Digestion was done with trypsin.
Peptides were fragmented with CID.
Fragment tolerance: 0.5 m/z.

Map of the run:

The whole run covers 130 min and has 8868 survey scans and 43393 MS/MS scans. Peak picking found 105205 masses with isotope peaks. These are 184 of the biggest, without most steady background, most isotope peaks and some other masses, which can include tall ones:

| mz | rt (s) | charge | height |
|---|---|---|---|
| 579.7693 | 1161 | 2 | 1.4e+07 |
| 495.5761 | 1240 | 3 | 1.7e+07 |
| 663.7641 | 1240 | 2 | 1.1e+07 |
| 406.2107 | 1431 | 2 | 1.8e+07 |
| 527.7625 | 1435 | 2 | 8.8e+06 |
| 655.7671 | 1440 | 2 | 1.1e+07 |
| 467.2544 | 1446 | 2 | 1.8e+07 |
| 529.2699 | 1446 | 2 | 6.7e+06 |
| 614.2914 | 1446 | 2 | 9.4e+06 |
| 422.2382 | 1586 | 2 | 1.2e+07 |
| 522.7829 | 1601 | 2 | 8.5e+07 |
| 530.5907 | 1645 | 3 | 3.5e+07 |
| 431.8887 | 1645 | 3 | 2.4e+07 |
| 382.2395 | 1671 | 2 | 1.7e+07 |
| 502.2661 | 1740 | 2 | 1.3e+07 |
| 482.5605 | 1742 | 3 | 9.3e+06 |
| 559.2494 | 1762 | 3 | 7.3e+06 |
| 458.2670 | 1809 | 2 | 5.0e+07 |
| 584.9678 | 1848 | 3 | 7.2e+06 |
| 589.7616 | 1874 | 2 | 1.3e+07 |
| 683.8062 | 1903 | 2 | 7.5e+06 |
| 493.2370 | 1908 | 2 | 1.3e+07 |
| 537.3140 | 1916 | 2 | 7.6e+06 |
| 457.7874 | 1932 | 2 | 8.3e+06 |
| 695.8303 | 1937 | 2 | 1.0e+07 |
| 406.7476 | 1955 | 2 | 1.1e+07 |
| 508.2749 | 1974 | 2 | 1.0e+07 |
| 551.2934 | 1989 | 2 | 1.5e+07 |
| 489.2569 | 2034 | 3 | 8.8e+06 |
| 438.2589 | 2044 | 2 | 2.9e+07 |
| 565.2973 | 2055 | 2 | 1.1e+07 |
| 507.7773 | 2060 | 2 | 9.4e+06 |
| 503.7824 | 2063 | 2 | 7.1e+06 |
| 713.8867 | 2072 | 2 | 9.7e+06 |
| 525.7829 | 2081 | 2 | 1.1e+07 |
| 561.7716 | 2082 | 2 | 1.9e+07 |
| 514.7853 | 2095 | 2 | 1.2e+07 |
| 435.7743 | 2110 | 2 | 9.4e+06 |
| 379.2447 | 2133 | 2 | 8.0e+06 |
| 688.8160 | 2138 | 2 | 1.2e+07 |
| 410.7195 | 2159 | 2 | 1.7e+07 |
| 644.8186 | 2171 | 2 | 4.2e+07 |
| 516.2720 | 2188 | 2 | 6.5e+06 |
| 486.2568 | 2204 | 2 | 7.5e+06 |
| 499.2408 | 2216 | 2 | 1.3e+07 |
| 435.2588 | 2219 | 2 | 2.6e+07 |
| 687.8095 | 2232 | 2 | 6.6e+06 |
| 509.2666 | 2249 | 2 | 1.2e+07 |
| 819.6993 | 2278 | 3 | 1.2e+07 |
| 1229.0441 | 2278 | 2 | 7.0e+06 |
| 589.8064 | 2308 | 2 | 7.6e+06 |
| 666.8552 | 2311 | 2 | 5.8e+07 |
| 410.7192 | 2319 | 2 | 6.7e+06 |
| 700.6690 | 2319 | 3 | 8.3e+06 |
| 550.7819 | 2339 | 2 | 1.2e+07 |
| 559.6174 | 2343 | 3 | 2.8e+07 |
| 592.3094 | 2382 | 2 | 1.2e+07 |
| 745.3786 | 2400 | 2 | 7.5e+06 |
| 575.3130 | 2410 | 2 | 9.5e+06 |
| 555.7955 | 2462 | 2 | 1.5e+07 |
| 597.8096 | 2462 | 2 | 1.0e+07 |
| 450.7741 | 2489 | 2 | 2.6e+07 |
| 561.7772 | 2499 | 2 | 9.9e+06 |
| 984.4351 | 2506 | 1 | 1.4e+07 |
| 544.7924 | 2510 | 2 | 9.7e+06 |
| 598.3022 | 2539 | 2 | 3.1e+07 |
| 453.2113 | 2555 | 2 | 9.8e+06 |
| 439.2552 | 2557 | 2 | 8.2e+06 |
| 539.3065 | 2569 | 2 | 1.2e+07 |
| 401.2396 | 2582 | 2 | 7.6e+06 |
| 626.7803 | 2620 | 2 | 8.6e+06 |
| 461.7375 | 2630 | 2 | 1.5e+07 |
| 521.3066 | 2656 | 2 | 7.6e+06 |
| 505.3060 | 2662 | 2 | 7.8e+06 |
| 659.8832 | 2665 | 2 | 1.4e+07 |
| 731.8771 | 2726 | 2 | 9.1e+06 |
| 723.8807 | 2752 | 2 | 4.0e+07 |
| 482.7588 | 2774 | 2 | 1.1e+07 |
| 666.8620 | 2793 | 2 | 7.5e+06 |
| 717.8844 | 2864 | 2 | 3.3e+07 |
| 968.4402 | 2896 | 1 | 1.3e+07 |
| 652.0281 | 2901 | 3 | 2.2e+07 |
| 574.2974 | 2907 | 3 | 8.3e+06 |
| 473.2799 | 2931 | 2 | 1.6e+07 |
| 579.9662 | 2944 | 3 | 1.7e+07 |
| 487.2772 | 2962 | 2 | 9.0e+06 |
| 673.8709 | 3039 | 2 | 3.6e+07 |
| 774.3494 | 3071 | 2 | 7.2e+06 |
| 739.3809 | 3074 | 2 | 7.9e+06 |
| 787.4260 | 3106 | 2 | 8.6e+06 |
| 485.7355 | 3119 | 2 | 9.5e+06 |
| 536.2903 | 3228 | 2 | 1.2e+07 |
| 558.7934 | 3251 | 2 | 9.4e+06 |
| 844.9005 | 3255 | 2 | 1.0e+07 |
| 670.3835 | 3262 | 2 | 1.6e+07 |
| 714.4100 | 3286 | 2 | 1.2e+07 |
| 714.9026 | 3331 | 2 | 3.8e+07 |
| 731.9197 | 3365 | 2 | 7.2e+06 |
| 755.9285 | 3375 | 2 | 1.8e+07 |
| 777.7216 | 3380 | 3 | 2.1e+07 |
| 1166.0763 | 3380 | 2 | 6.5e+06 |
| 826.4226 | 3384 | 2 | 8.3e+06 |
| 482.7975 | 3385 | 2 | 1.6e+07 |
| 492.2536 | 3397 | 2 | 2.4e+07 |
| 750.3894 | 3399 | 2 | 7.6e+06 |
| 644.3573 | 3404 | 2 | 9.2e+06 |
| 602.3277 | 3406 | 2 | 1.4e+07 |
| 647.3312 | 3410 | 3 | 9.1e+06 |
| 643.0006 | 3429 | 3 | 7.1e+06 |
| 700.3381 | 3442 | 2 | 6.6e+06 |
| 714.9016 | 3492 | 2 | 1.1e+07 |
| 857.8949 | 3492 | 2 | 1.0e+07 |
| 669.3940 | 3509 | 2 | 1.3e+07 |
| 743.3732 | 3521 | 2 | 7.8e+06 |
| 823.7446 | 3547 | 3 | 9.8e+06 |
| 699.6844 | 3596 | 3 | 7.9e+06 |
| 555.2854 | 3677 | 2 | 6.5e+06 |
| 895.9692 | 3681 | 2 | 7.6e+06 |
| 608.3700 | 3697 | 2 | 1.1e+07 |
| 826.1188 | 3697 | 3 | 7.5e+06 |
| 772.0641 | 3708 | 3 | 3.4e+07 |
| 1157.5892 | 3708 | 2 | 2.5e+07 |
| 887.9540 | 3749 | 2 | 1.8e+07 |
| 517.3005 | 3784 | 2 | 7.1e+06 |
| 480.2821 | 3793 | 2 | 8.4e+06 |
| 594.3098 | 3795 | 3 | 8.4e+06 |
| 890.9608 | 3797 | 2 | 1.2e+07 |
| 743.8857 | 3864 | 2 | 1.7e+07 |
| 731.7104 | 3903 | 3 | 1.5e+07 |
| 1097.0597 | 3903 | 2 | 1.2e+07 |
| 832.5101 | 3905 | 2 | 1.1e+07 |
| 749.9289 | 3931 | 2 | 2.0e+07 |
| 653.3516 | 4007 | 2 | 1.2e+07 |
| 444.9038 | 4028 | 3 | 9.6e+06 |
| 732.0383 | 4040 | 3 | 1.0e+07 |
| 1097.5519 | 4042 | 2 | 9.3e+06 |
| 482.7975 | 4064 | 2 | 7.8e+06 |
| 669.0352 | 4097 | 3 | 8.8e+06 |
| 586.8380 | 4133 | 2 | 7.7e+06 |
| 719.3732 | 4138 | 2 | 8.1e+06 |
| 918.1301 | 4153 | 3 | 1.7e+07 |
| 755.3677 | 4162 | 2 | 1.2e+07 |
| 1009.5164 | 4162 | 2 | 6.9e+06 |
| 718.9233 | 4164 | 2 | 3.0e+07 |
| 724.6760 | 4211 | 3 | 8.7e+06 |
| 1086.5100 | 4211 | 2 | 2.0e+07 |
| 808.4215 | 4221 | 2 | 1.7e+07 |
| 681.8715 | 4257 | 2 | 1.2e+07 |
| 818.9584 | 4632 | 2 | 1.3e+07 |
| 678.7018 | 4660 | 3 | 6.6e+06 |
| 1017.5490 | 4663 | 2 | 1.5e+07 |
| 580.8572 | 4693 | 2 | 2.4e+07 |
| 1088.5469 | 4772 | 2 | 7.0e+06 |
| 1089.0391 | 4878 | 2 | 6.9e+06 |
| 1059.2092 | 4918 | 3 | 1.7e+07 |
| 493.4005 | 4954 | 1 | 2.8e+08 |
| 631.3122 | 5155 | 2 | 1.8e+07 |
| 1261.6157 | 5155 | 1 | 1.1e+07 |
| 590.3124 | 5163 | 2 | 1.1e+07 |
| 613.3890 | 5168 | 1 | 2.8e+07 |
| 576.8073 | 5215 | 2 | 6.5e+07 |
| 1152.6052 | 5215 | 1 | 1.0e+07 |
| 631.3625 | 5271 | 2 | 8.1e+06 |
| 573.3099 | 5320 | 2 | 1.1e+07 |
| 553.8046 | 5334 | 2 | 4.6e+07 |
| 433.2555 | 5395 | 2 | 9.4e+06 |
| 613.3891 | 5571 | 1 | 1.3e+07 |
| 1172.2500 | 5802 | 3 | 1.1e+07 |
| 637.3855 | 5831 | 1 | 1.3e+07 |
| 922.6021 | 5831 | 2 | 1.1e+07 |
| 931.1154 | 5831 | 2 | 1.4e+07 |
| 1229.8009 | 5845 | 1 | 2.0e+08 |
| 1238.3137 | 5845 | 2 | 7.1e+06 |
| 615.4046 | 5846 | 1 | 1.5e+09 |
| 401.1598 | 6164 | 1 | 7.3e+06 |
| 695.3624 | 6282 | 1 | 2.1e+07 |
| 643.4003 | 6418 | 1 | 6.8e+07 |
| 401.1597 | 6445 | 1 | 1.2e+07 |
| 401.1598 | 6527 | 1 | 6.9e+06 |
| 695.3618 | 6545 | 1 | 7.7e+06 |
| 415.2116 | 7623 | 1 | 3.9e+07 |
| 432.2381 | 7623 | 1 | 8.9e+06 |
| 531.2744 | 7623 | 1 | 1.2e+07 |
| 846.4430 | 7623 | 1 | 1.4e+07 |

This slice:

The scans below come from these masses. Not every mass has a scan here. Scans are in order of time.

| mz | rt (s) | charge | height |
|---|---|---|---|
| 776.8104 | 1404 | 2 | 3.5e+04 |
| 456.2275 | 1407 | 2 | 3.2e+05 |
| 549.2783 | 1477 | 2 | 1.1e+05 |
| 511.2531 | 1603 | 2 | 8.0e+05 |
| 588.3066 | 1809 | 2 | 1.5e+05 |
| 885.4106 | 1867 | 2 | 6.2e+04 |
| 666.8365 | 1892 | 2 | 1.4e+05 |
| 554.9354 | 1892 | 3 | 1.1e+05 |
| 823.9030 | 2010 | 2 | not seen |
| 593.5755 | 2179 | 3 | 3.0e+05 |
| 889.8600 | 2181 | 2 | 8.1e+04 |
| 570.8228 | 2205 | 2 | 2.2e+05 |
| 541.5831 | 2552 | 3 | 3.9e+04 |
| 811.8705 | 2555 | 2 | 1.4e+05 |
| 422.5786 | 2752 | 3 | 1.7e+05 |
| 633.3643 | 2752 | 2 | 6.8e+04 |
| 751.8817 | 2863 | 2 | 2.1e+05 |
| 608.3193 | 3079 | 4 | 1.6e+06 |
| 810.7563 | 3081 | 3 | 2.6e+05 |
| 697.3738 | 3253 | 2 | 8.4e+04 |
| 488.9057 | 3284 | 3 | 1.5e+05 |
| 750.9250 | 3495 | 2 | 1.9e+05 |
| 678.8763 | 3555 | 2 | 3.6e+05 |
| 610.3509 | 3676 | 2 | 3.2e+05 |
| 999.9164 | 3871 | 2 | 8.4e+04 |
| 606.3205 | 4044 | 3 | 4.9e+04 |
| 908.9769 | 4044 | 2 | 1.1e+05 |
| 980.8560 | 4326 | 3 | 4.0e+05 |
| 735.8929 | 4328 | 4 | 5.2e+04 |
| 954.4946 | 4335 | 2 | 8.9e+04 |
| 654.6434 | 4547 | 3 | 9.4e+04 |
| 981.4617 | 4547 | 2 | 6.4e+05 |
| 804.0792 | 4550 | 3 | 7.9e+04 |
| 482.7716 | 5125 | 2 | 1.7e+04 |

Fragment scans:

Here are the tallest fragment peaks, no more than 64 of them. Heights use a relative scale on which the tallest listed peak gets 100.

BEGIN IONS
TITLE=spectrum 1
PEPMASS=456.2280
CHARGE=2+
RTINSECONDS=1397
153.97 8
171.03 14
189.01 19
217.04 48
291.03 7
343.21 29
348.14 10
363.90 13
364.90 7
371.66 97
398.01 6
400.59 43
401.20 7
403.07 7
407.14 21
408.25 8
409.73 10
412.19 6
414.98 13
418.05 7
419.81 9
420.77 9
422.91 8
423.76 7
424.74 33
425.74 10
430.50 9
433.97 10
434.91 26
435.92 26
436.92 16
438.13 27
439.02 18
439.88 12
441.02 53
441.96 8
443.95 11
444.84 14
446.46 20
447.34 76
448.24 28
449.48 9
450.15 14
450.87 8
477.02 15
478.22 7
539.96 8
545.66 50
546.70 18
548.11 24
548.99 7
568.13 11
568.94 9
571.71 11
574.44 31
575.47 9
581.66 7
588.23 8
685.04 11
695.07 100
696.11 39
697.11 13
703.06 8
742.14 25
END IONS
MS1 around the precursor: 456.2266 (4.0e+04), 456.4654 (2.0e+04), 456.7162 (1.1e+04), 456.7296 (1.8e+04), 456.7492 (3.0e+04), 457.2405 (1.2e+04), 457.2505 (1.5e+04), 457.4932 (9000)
ID: SEFASVGSK
Confidence: 85%
Other candidates: another sequence or form 15%
Labelled peaks: 189.01 = a2, 217.04 = b2, 291.03 = y3, 348.14 = y7²⁺, 363.90 = b3, 434.91 = b4, 447.34 = precursor-H2O²⁺, 477.02 = y5, 548.11 = y6, 548.99 = y6 isotope, 695.07 = y7, 696.11 = y7 isotope

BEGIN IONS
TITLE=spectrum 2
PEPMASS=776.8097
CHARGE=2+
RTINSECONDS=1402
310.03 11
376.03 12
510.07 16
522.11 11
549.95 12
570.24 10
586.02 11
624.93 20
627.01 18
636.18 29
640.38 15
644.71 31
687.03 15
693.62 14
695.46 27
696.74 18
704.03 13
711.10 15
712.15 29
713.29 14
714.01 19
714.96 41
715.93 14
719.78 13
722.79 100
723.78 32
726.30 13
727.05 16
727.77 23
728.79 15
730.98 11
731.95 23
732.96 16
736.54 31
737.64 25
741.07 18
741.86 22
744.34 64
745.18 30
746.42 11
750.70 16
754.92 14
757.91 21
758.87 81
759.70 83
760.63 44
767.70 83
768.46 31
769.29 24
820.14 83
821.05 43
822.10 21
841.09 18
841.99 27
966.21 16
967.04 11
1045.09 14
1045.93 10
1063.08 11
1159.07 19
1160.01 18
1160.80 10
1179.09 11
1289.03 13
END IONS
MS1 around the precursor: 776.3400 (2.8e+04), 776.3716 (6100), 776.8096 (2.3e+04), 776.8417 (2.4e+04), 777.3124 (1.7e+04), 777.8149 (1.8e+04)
ID: YTENGM(ox)SEDEAYK
Confidence: 99%
Labelled peaks: 310.03 = y2, 376.03 = b3-H2O, 510.07 = y4, 644.71 = y11²⁺, 695.46 = y12²⁺, 712.15 = b6, 713.29 = b6 isotope, 767.70 = precursor-H2O²⁺

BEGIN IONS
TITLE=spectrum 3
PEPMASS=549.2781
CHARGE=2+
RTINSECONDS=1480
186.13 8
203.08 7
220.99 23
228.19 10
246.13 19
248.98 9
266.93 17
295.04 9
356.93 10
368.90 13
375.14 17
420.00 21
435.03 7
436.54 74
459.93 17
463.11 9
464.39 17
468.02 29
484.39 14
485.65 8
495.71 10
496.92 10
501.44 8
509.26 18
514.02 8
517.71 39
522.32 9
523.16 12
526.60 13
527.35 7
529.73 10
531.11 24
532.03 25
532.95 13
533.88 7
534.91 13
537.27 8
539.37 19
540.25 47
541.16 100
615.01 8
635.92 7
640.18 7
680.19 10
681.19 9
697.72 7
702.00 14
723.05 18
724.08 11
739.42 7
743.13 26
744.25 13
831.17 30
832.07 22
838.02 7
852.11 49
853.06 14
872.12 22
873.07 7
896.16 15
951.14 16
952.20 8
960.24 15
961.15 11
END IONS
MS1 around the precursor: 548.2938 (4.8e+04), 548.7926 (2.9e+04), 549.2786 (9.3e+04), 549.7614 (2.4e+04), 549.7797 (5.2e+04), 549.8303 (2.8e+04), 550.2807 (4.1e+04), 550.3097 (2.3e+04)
ID: HEEIVDEVK
Confidence: 99%
Labelled peaks: 248.98 = b2-H2O, 266.93 = b2, 295.04 = y5²⁺, 356.93 = y3-H2O, 375.14 = y3, 540.25 = precursor-H2O²⁺, 541.16 = precursor-NH3²⁺, 702.00 = y6, 723.05 = b6, 724.08 = b6 isotope, 831.17 = y7, 852.11 = b7, 853.06 = b7 isotope, 951.14 = b8, 952.20 = b8 isotope, 960.24 = y8, 961.15 = y8 isotope

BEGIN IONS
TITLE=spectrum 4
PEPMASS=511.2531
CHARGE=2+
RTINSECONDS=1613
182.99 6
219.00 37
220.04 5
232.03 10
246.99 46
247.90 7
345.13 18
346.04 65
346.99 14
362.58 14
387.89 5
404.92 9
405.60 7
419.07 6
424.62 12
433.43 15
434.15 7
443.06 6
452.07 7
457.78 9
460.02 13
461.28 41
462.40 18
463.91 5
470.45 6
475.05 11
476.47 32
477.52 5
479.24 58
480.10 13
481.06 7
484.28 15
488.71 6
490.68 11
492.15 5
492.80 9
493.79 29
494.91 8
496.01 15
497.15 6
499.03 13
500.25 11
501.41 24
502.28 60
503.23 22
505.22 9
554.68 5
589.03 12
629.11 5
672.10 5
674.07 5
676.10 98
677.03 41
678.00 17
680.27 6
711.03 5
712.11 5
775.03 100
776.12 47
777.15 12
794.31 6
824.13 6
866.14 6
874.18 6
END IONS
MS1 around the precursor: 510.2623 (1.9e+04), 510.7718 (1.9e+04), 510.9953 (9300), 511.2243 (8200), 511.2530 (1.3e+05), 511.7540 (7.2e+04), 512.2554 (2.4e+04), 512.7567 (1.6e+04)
ID: M(ox)VVSEDIGR
Confidence: 99%
Labelled peaks: 219.00 = a2, 232.03 = y2, 246.99 = b2, 345.13 = y3, 346.04 = b3, 443.06 = y4-NH3, 460.02 = y4, 502.28 = precursor-H2O²⁺, 589.03 = y5, 676.10 = y6, 775.03 = y7, 776.12 = y7 isotope, 874.18 = y8

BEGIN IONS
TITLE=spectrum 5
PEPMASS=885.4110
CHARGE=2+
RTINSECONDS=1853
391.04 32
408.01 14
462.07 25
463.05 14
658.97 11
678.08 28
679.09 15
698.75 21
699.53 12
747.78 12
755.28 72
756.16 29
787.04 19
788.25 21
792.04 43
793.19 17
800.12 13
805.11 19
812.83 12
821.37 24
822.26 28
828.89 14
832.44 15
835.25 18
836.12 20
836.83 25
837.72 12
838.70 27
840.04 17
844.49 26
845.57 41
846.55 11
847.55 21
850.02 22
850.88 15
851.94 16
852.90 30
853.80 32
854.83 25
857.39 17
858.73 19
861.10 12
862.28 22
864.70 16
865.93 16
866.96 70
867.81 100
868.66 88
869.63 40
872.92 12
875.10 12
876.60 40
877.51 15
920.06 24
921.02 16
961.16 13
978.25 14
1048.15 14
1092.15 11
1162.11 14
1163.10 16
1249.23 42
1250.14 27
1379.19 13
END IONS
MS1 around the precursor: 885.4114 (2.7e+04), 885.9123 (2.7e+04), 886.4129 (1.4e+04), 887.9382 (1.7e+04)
ID: IFIM(ox)SNQQNSEASER
Confidence: 99%
Labelled peaks: 391.04 = y3, 462.07 = y4, 678.08 = y6, 679.09 = y6 isotope, 698.75 = y12²⁺, 755.28 = y13²⁺, 792.04 = y7, 793.19 = y7 isotope, 828.89 = y14²⁺, 850.02 = b7, 850.88 = b7 isotope, 876.60 = precursor-H2O²⁺, 920.06 = y8, 921.02 = y8 isotope, 961.16 = b8-NH3, 978.25 = b8, 1048.15 = y9, 1092.15 = b9, 1162.11 = y10, 1249.23 = y11, 1250.14 = y11 isotope, 1379.19 = b12 or y12-NH3

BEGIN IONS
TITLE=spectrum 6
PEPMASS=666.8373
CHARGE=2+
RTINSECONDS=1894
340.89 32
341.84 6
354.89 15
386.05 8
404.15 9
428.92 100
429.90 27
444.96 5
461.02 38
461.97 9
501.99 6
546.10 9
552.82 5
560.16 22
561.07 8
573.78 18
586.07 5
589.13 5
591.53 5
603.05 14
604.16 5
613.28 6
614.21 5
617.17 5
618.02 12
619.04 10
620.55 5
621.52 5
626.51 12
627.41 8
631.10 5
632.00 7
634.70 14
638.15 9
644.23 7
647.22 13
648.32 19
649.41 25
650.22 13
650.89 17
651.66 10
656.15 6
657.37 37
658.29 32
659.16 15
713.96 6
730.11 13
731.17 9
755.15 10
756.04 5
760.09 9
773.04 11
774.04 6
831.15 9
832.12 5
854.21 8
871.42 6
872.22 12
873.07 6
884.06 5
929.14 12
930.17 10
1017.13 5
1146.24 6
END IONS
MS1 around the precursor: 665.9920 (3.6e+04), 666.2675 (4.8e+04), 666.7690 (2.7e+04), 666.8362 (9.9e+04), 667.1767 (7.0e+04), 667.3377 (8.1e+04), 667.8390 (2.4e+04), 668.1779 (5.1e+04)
ID: SVEDATAVVGEQK
Confidence: 99%
Labelled peaks: 386.05 = y3-H2O, 404.15 = y3, 461.02 = y4, 461.97 = y4 isotope, 501.99 = b5, 560.16 = y5, 561.07 = y5 isotope, 573.78 = y11²⁺, 586.07 = b6-NH3, 603.05 = b6, 604.16 = b6 isotope, 656.15 = b7-H2O, 657.37 = precursor-H2O²⁺, 659.16 = y6, 730.11 = y7, 755.15 = b8-H2O, 756.04 = b8-H2O isotope, 773.04 = b8, 774.04 = b8 isotope, 831.15 = y8, 832.12 = y8 isotope, 854.21 = b9-H2O, 872.22 = b9, 873.07 = b9 isotope, 929.14 = b10

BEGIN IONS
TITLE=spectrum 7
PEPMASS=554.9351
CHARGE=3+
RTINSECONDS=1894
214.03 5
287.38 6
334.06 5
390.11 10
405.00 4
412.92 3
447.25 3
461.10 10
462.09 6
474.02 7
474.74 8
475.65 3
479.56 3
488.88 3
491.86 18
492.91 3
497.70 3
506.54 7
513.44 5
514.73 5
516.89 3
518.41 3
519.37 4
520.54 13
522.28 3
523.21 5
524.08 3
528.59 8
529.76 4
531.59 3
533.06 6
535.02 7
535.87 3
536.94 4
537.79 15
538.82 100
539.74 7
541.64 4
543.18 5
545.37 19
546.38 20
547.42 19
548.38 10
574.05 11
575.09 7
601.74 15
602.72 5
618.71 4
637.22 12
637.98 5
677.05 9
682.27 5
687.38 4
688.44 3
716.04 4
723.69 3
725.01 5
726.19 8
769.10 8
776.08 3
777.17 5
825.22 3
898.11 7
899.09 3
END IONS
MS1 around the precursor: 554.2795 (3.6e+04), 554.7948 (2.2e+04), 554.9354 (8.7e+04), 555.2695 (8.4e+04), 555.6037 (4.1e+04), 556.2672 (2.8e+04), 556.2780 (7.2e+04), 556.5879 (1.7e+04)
ID: TH(ox)AC(cam)TEPYIIATNR
Confidence: 30%
Other candidates: THAC(cam)TEP(ox)YIIATNR 5%; another sequence or form 65%
Labelled peaks for the leading candidate: 390.11 = y3, 461.10 = y4, 538.82 = y9²⁺, 545.37 = b9²⁺, 574.05 = y5, 601.74 = b10²⁺, 637.22 = b11²⁺, 687.38 = y6, 716.04 = b6

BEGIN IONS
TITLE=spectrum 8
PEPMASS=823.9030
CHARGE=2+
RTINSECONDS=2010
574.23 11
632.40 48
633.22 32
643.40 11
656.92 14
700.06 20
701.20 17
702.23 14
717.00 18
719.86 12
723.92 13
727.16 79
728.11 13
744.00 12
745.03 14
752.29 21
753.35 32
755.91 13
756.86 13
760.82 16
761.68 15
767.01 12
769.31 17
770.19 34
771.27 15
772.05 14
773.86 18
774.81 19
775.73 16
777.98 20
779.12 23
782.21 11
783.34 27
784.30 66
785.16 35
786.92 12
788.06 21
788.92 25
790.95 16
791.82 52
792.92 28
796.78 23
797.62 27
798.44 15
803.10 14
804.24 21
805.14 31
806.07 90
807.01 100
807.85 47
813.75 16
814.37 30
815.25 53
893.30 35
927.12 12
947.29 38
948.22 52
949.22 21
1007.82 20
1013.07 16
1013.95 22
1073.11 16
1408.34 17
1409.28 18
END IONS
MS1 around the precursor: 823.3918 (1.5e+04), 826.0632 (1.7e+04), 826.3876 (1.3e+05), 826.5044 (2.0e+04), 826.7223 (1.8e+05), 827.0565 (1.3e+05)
ID: THAC(cam)TEPYIIATNR
Confidence: 85%
Other candidates: another sequence or form 15%
Labelled peaks: 574.23 = y5, 815.25 = precursor-H2O²⁺, 947.29 = y8

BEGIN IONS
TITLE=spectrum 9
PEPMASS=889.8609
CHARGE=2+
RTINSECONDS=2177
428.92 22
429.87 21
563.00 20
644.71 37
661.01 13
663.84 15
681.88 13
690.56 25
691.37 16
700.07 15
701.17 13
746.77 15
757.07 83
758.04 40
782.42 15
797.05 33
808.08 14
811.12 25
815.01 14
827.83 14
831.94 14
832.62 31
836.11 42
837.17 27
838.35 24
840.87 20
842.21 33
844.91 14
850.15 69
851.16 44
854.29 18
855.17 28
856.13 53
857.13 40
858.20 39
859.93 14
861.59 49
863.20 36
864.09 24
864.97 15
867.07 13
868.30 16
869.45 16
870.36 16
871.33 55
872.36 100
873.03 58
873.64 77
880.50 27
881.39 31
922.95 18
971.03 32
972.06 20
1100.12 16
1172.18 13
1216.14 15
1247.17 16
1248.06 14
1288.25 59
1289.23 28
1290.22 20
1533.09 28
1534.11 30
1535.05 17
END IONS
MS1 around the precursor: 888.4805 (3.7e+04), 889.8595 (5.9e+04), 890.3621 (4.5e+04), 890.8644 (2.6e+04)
ID: DATEDFEDVGHSDDAR
Confidence: 99%
Labelled peaks: 563.00 = y5, 661.01 = b6-H2O, 700.07 = y6, 757.07 = y7, 758.04 = y7 isotope, 797.05 = y14²⁺, 808.08 = b7, 832.62 = y15²⁺, 856.13 = y8, 880.50 = precursor-H2O²⁺, 922.95 = b8, 971.03 = y9, 972.06 = y9 isotope, 1100.12 = y10, 1216.14 = b11, 1247.17 = y11, 1248.06 = y11 isotope

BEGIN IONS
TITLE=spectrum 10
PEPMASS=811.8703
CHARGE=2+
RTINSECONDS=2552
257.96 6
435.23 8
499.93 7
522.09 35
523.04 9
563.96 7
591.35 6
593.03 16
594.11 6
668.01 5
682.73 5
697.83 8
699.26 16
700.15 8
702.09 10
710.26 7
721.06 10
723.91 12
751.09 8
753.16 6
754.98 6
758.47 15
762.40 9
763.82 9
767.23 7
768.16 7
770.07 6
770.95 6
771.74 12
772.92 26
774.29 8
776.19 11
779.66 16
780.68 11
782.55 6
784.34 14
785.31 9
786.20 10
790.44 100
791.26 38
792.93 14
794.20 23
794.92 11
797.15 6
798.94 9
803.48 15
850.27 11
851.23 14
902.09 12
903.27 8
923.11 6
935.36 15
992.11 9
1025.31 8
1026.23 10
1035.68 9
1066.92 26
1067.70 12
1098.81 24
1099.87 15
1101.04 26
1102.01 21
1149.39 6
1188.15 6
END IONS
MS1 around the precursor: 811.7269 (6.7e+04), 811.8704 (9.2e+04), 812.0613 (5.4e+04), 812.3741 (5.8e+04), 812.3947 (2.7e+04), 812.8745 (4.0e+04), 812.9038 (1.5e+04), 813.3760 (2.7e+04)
ID: DLSADEAAEQASIM(ox)R
Confidence: 99%
Labelled peaks: 435.23 = y3, 522.09 = y4, 523.04 = y4 isotope, 593.03 = y5, 594.11 = y5 isotope, 697.83 = y13²⁺, 702.09 = b7, 721.06 = y6, 754.98 = b8-H2O, 772.92 = b8, 850.27 = y7, 902.09 = b9, 992.11 = y9, 1101.04 = b11, 1102.01 = b11 isotope, 1188.15 = b12

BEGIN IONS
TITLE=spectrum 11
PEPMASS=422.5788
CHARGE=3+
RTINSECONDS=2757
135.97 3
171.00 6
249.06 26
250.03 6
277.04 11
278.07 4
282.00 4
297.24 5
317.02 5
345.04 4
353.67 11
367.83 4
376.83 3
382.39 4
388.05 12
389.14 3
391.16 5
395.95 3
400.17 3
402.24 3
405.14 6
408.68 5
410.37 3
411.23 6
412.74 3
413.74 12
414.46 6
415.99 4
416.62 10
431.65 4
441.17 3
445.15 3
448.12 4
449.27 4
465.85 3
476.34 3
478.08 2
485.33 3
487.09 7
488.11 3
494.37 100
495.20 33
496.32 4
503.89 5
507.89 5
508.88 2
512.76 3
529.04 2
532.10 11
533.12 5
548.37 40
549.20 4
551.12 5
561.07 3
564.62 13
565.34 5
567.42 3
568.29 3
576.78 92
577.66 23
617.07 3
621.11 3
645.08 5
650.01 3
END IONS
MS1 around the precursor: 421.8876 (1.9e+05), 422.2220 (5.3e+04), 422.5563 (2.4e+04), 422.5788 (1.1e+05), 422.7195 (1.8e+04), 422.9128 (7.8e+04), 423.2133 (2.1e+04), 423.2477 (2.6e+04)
ID: LGAEHLLSGLAGK
Confidence: 99%
Labelled peaks: 171.00 = b2, 388.05 = y4, 389.14 = y4 isotope, 416.62 = precursor-H2O³⁺, 445.15 = y5, 532.10 = y6, 533.12 = y6 isotope, 548.37 = y11²⁺, 576.78 = y12²⁺, 621.11 = b6

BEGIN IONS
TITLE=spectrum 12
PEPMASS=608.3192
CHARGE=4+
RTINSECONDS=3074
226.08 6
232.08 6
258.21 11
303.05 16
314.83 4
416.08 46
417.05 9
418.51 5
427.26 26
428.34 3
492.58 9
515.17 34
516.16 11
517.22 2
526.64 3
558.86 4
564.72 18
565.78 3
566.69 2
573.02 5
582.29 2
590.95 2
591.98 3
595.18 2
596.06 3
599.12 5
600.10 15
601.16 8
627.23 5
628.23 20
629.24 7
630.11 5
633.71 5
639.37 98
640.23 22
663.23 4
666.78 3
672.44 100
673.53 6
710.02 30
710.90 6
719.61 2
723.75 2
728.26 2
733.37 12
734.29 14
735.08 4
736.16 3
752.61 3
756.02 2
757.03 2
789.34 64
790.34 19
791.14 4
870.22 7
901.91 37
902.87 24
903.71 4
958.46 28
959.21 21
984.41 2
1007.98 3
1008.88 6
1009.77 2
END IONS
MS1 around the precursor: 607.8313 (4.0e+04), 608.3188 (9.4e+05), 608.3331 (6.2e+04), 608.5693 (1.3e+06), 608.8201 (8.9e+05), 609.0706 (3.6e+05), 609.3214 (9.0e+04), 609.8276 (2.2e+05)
ID: ILLESGHFDHDQANPQLVIAGR
Confidence: 90%
Labelled peaks: 232.08 = y2, 258.21 = y5²⁺, 303.05 = y3, 416.08 = y4, 417.05 = y4 isotope, 427.26 = y8²⁺, 515.17 = y5, 516.16 = y5 isotope, 595.18 = b6-H2O, 628.23 = y6, 629.24 = y6 isotope, 639.37 = b17³⁺, 672.44 = b18³⁺, 710.02 = y13²⁺, 789.34 = b14²⁺, 901.91 = b16²⁺, 958.46 = b17²⁺, 1007.98 = b18²⁺

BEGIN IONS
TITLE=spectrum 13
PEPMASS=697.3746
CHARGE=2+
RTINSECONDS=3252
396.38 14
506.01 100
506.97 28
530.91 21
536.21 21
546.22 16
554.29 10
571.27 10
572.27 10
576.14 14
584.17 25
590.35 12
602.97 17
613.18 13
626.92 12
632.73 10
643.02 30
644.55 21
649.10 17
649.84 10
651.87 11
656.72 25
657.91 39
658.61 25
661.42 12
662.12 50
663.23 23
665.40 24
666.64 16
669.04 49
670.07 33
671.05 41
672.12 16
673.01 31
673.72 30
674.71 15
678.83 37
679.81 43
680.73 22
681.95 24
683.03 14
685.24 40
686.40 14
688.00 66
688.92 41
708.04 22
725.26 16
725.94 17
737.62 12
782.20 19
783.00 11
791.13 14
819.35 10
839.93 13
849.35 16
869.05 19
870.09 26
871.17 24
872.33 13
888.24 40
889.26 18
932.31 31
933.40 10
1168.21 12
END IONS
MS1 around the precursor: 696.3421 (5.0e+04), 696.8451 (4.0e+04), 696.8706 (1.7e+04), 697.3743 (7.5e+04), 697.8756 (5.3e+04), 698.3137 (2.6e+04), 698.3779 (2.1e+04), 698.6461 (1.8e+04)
ID: LILNASLYPDM(ox)K
Confidence: 90%
Labelled peaks: 506.01 = y4, 506.97 = y4 isotope, 584.17 = y10²⁺ or a6, 669.04 = y5, 688.00 = precursor-H2O²⁺, 725.26 = b7, 782.20 = y6, 783.00 = y6 isotope, 869.05 = y7, 888.24 = b8, 889.26 = b8 isotope

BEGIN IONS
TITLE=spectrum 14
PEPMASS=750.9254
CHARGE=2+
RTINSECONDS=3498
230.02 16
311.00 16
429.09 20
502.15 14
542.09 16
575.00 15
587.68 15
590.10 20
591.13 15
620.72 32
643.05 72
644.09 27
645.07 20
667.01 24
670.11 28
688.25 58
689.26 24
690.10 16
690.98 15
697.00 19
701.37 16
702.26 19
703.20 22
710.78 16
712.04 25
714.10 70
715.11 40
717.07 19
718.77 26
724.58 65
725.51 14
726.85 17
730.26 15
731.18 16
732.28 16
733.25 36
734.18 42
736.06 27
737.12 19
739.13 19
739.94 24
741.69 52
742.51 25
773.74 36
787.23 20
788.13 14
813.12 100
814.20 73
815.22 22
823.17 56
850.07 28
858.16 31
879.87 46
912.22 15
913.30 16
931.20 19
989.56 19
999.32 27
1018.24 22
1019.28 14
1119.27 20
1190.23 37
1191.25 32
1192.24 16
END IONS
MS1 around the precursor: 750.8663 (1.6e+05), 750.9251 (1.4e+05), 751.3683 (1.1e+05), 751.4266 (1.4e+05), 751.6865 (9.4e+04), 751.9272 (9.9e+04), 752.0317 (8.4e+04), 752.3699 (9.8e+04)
ID: FLLQSVVAPEGAAAK
Confidence: 90%
Labelled peaks: 502.15 = b4, 620.72 = y13²⁺, 643.05 = y7, 644.09 = y7 isotope, 670.11 = b6-H2O, 688.25 = b6, 689.26 = b6 isotope, 714.10 = y8, 715.11 = y8 isotope, 741.69 = precursor-H2O²⁺, 787.23 = b7, 813.12 = y9, 858.16 = b8, 912.22 = y10, 999.32 = y11

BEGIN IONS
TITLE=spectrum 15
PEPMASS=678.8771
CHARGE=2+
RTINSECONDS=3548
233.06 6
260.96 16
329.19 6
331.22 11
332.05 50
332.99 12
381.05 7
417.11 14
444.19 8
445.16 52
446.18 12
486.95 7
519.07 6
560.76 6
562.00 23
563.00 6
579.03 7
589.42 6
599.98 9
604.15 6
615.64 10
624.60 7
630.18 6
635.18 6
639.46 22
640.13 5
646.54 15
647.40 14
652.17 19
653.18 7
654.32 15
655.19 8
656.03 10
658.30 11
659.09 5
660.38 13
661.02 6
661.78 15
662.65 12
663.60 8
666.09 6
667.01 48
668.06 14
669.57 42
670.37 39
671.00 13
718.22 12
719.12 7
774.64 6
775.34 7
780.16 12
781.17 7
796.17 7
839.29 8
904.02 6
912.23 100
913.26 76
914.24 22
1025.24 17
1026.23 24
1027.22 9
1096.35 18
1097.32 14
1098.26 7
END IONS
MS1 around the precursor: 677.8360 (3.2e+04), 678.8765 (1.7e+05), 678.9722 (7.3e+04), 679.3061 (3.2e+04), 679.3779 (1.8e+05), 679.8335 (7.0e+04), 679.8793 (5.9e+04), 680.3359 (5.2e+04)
ID: M(ox)IAIPLEELPSK
Confidence: 98%
Labelled peaks: 233.06 = a2, 260.96 = b2, 331.22 = y3, 332.05 = b3, 417.11 = a4, 444.19 = y4, 445.16 = b4, 446.18 = b4 isotope, 669.57 = precursor-H2O²⁺, 912.23 = y8, 1025.24 = y9, 1026.23 = b9, 1027.22 = b9 isotope, 1096.35 = y10, 1097.32 = y10 isotope

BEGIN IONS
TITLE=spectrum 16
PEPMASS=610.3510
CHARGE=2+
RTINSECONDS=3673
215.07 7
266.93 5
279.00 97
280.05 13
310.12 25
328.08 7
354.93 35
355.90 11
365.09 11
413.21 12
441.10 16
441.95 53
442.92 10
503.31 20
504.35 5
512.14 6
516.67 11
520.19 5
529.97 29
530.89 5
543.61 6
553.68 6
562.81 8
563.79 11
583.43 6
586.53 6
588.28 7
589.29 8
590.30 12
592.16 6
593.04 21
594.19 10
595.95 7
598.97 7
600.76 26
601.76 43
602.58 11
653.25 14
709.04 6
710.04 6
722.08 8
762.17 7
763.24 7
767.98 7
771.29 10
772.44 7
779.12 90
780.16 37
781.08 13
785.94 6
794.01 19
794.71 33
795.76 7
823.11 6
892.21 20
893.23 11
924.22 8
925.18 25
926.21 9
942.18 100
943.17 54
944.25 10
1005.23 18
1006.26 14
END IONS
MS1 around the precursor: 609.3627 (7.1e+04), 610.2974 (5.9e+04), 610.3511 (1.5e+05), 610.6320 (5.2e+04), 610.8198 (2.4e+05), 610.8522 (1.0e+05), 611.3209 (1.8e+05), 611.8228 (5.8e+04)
ID: ITLIGEEVFAK
Confidence: 99%
Labelled peaks: 310.12 = b3-H2O, 328.08 = b3, 365.09 = y3, 441.10 = b4, 503.31 = y9²⁺, 553.68 = y10²⁺, 593.04 = y5, 594.19 = y5 isotope, 722.08 = y6, 762.17 = y7-NH3, 779.12 = y7, 780.16 = y7 isotope, 892.21 = y8, 893.23 = y8 isotope, 1005.23 = y9, 1006.26 = y9 isotope

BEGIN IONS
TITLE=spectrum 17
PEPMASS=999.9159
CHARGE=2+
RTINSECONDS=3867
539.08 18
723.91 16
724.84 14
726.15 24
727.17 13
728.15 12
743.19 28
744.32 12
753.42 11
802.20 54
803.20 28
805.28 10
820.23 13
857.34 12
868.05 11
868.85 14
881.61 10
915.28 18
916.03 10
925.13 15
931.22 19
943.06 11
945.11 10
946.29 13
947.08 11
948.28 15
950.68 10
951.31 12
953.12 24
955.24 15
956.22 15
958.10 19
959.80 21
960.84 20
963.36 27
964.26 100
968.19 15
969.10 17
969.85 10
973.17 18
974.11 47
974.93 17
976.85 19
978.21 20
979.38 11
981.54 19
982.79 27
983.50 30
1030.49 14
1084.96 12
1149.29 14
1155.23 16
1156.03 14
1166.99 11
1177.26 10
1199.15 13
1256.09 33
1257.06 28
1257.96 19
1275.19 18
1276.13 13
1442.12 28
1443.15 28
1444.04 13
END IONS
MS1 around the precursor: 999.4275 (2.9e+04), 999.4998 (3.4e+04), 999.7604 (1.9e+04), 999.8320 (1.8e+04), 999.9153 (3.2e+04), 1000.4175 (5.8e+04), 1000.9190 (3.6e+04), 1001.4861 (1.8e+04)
ID: DNLTLWTSDTQDQM(ox)DEA
Confidence: 90%
Labelled peaks: 539.08 = b5-H2O, 723.91 = y6, 726.15 = b6-NH3, 727.17 = b6-NH3 isotope, 743.19 = b6, 744.32 = b6 isotope, 931.22 = b8, 953.12 = y8, 1155.23 = y10, 1156.03 = y10 isotope, 1256.09 = y11, 1257.06 = y11 isotope, 1275.19 = b11, 1276.13 = b11 isotope, 1442.12 = y12, 1443.15 = y12 isotope

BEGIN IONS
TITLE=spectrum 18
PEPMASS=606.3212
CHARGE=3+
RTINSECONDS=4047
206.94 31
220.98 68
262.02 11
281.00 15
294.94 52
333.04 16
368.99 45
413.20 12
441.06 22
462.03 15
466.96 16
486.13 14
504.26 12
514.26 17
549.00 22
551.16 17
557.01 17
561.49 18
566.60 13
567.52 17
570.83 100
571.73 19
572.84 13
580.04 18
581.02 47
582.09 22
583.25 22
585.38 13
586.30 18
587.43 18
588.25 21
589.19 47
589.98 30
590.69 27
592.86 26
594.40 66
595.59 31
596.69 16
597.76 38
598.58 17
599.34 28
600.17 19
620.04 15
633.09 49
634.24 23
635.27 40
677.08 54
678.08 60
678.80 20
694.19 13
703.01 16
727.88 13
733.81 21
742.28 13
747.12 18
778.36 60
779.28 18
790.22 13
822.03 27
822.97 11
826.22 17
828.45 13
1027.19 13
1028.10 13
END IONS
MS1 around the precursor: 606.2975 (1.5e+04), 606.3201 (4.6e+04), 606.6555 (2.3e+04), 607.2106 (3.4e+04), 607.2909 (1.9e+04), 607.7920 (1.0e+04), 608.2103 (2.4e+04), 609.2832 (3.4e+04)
ID: VPVSPTLGEFLGASEASR
Confidence: 90%
Labelled peaks: 262.02 = y2, 333.04 = y3, 462.03 = y4, 514.26 = b10²⁺, 549.00 = y5, 570.83 = b11²⁺, 581.02 = b6, 582.09 = b6 isotope, 599.34 = b12²⁺, 620.04 = y6, 635.27 = b13²⁺, 677.08 = y7, 678.08 = b14²⁺, 694.19 = b7, 733.81 = b15-H2O²⁺, 778.36 = b16²⁺, 790.22 = y8, 822.03 = b17²⁺, 1027.19 = b10

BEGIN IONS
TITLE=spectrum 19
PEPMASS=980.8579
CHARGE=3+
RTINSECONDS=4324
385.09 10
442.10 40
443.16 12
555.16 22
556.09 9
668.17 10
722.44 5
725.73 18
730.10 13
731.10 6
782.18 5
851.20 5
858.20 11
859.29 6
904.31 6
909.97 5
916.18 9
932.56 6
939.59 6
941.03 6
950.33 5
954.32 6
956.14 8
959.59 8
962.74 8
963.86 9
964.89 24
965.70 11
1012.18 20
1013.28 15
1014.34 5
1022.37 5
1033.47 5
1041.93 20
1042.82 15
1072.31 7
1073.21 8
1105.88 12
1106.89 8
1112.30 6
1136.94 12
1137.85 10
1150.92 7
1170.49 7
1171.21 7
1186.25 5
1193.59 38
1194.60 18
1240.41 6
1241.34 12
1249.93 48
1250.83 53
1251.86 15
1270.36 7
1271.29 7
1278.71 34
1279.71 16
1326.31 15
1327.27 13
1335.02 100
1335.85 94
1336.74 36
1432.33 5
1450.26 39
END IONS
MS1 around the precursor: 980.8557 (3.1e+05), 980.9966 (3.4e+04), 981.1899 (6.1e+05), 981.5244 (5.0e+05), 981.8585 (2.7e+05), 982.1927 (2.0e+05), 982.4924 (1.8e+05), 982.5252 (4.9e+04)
ID: VIQFLEKPGGADLEGM(ox)QVDTQILGLPR
Confidence: 99%
Labelled peaks: 385.09 = y3, 442.10 = y4, 443.16 = y4 isotope, 555.16 = y5, 556.09 = y5 isotope, 668.17 = y6, 722.44 = y13²⁺, 730.10 = b6, 731.10 = b6 isotope, 851.20 = b16²⁺, 858.20 = b7, 859.29 = b7 isotope, 909.97 = y25³⁺, 964.89 = y18²⁺ or b18²⁺, 1012.18 = y9 or b9, 1022.37 = b19²⁺, 1041.93 = y20²⁺, 1073.21 = b20²⁺, 1105.88 = y21²⁺, 1136.94 = b21²⁺, 1170.49 = y22²⁺, 1193.59 = b22²⁺, 1241.34 = b23-NH3²⁺ or b23-H2O²⁺, 1249.93 = b23²⁺, 1278.71 = b24²⁺, 1335.02 = b25²⁺

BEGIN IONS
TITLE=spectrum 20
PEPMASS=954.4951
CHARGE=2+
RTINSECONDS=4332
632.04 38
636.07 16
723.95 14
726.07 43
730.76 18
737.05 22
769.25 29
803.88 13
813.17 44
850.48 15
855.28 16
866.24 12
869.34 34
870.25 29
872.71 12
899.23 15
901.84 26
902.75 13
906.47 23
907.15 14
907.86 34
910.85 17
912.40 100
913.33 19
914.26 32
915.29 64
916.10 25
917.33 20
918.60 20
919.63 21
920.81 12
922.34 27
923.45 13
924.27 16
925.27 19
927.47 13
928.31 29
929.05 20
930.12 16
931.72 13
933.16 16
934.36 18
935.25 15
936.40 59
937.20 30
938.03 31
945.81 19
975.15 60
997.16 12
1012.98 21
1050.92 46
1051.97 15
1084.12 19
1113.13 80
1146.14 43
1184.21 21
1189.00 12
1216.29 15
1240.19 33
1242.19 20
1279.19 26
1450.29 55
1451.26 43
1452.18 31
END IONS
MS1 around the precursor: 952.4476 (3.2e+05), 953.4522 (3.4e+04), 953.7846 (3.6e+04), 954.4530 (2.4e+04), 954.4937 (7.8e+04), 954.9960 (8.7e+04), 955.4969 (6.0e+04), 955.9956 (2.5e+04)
ID: AVLSSPIGGEFLTDC(cam)LTK
Confidence: 99%
Labelled peaks: 726.07 = y13²⁺, 813.17 = y15²⁺, 850.48 = y7, 869.34 = y16²⁺, 945.81 = precursor-H2O²⁺

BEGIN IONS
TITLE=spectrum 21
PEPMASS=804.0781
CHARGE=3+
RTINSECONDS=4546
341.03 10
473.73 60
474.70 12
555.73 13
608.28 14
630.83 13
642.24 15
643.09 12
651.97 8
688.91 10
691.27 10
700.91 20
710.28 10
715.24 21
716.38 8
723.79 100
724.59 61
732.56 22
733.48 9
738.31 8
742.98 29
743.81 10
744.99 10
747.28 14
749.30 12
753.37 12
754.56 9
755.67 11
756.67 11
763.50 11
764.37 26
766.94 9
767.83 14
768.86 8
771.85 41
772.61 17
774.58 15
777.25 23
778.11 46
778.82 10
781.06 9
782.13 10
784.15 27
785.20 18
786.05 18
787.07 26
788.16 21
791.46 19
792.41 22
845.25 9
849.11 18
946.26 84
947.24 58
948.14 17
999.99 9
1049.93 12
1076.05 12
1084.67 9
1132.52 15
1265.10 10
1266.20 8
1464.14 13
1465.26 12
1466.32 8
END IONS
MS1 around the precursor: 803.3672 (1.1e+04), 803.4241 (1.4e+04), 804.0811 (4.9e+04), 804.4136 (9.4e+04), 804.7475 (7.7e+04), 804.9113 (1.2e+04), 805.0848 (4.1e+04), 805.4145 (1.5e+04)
ID: AFFDQVAHLNASYPGGLAQYIK
Confidence: 90%
Labelled peaks: 473.73 = y9²⁺, 642.24 = b12-H2O²⁺, 691.27 = y13²⁺, 723.79 = b13-H2O²⁺, 732.56 = b13²⁺, 781.06 = b14²⁺, 792.41 = y7, 849.11 = y8, 946.26 = y9, 947.24 = y9 isotope, 1076.05 = b20²⁺, 1132.52 = b21²⁺

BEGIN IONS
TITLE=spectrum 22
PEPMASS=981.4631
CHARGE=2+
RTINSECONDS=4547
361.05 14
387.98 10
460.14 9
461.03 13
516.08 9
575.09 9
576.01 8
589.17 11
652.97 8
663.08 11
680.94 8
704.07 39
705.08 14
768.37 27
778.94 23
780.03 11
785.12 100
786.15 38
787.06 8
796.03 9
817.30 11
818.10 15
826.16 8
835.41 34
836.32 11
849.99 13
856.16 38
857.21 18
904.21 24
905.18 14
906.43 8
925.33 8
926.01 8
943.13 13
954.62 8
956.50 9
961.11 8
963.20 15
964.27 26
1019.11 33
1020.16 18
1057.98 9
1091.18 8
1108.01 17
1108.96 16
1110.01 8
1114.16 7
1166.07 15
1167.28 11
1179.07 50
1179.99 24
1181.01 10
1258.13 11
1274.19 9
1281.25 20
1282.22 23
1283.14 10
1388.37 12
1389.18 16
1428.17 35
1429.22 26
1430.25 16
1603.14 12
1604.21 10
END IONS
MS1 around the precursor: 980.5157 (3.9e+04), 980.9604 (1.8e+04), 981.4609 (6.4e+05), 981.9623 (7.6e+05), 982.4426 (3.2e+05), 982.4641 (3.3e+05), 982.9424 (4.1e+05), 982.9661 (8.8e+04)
ID: EYLQFDFDSLDQNLSK
Confidence: 99%
Labelled peaks: 387.98 = b3-H2O, 461.03 = y4, 516.08 = b4-H2O, 589.17 = y5, 652.97 = a5, 663.08 = b5-H2O, 680.94 = b5, 704.07 = y6, 705.08 = y6 isotope, 778.94 = b6-NH3, 780.03 = b6-NH3 isotope, 796.03 = b6, 817.30 = y7, 826.16 = y14-H2O²⁺, 835.41 = y14²⁺, 904.21 = y8, 905.18 = y8 isotope, 926.01 = b7-NH3, 943.13 = b7, 1019.11 = y9, 1020.16 = y9 isotope, 1057.98 = b8, 1166.07 = y10, 1258.13 = b10, 1281.25 = y11, 1428.17 = y12, 1429.22 = y12 isotope

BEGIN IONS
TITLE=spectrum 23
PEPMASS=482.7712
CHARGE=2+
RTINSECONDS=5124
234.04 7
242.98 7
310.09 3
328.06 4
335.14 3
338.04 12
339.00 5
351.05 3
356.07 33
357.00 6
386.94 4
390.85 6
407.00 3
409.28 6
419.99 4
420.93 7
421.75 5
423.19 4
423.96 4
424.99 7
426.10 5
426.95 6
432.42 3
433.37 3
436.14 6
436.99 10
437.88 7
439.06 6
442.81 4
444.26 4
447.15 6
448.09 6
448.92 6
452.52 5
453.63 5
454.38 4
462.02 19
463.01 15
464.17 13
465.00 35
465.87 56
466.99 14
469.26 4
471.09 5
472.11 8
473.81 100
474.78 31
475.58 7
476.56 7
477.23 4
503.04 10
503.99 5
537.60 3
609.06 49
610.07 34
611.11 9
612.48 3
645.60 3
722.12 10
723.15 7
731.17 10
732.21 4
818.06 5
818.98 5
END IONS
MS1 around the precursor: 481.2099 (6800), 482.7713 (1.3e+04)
ID: EIIFDLSK
Confidence: 80%
Other candidates: EILDAIYK 10%
Labelled peaks for the leading candidate: 234.04 = y2, 242.98 = b2, 328.06 = a3, 338.04 = b3-H2O, 356.07 = b3, 357.00 = b3 isotope, 462.02 = y4, 473.81 = precursor-H2O²⁺, 503.04 = b4, 609.06 = y5, 722.12 = y6, 731.17 = b6, 732.21 = b6 isotope

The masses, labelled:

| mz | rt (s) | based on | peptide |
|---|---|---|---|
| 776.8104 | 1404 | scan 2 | YTENGM(ox)SEDEAYK |
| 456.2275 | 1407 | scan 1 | SEFASVGSK |
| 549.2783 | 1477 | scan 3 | HEEIVDEVK |
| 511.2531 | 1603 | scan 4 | M(ox)VVSEDIGR |
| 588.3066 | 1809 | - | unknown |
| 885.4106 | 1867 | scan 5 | IFIM(ox)SNQQNSEASER |
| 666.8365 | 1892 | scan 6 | SVEDATAVVGEQK |
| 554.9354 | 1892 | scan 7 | TH(ox)AC(cam)TEPYIIATNR (only a guess) |
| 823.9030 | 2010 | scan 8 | THAC(cam)TEPYIIATNR |
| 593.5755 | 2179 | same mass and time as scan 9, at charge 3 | DATEDFEDVGHSDDAR |
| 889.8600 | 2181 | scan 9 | DATEDFEDVGHSDDAR |
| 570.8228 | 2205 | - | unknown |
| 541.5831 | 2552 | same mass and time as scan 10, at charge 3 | DLSADEAAEQASIM(ox)R |
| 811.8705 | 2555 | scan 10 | DLSADEAAEQASIM(ox)R |
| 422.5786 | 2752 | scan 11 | LGAEHLLSGLAGK |
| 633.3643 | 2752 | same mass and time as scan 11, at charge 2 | LGAEHLLSGLAGK |
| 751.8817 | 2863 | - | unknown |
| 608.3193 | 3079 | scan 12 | ILLESGHFDHDQANPQLVIAGR |
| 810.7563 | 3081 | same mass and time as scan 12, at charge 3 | ILLESGHFDHDQANPQLVIAGR |
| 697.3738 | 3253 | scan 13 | LILNASLYPDM(ox)K |
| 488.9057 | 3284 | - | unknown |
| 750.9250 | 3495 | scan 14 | FLLQSVVAPEGAAAK |
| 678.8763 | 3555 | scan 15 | M(ox)IAIPLEELPSK |
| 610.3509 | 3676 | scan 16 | ITLIGEEVFAK |
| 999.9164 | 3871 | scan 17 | DNLTLWTSDTQDQM(ox)DEA |
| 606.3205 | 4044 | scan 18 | VPVSPTLGEFLGASEASR |
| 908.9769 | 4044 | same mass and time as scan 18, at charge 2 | VPVSPTLGEFLGASEASR |
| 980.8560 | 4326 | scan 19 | VIQFLEKPGGADLEGM(ox)QVDTQILGLPR |
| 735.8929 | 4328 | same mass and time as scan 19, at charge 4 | VIQFLEKPGGADLEGM(ox)QVDTQILGLPR |
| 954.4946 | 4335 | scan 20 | AVLSSPIGGEFLTDC(cam)LTK |
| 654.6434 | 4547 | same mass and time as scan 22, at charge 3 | EYLQFDFDSLDQNLSK |
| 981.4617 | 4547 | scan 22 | EYLQFDFDSLDQNLSK |
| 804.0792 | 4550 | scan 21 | AFFDQVAHLNASYPGGLAQYIK |
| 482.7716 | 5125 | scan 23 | EIIFDLSK (uncertain) |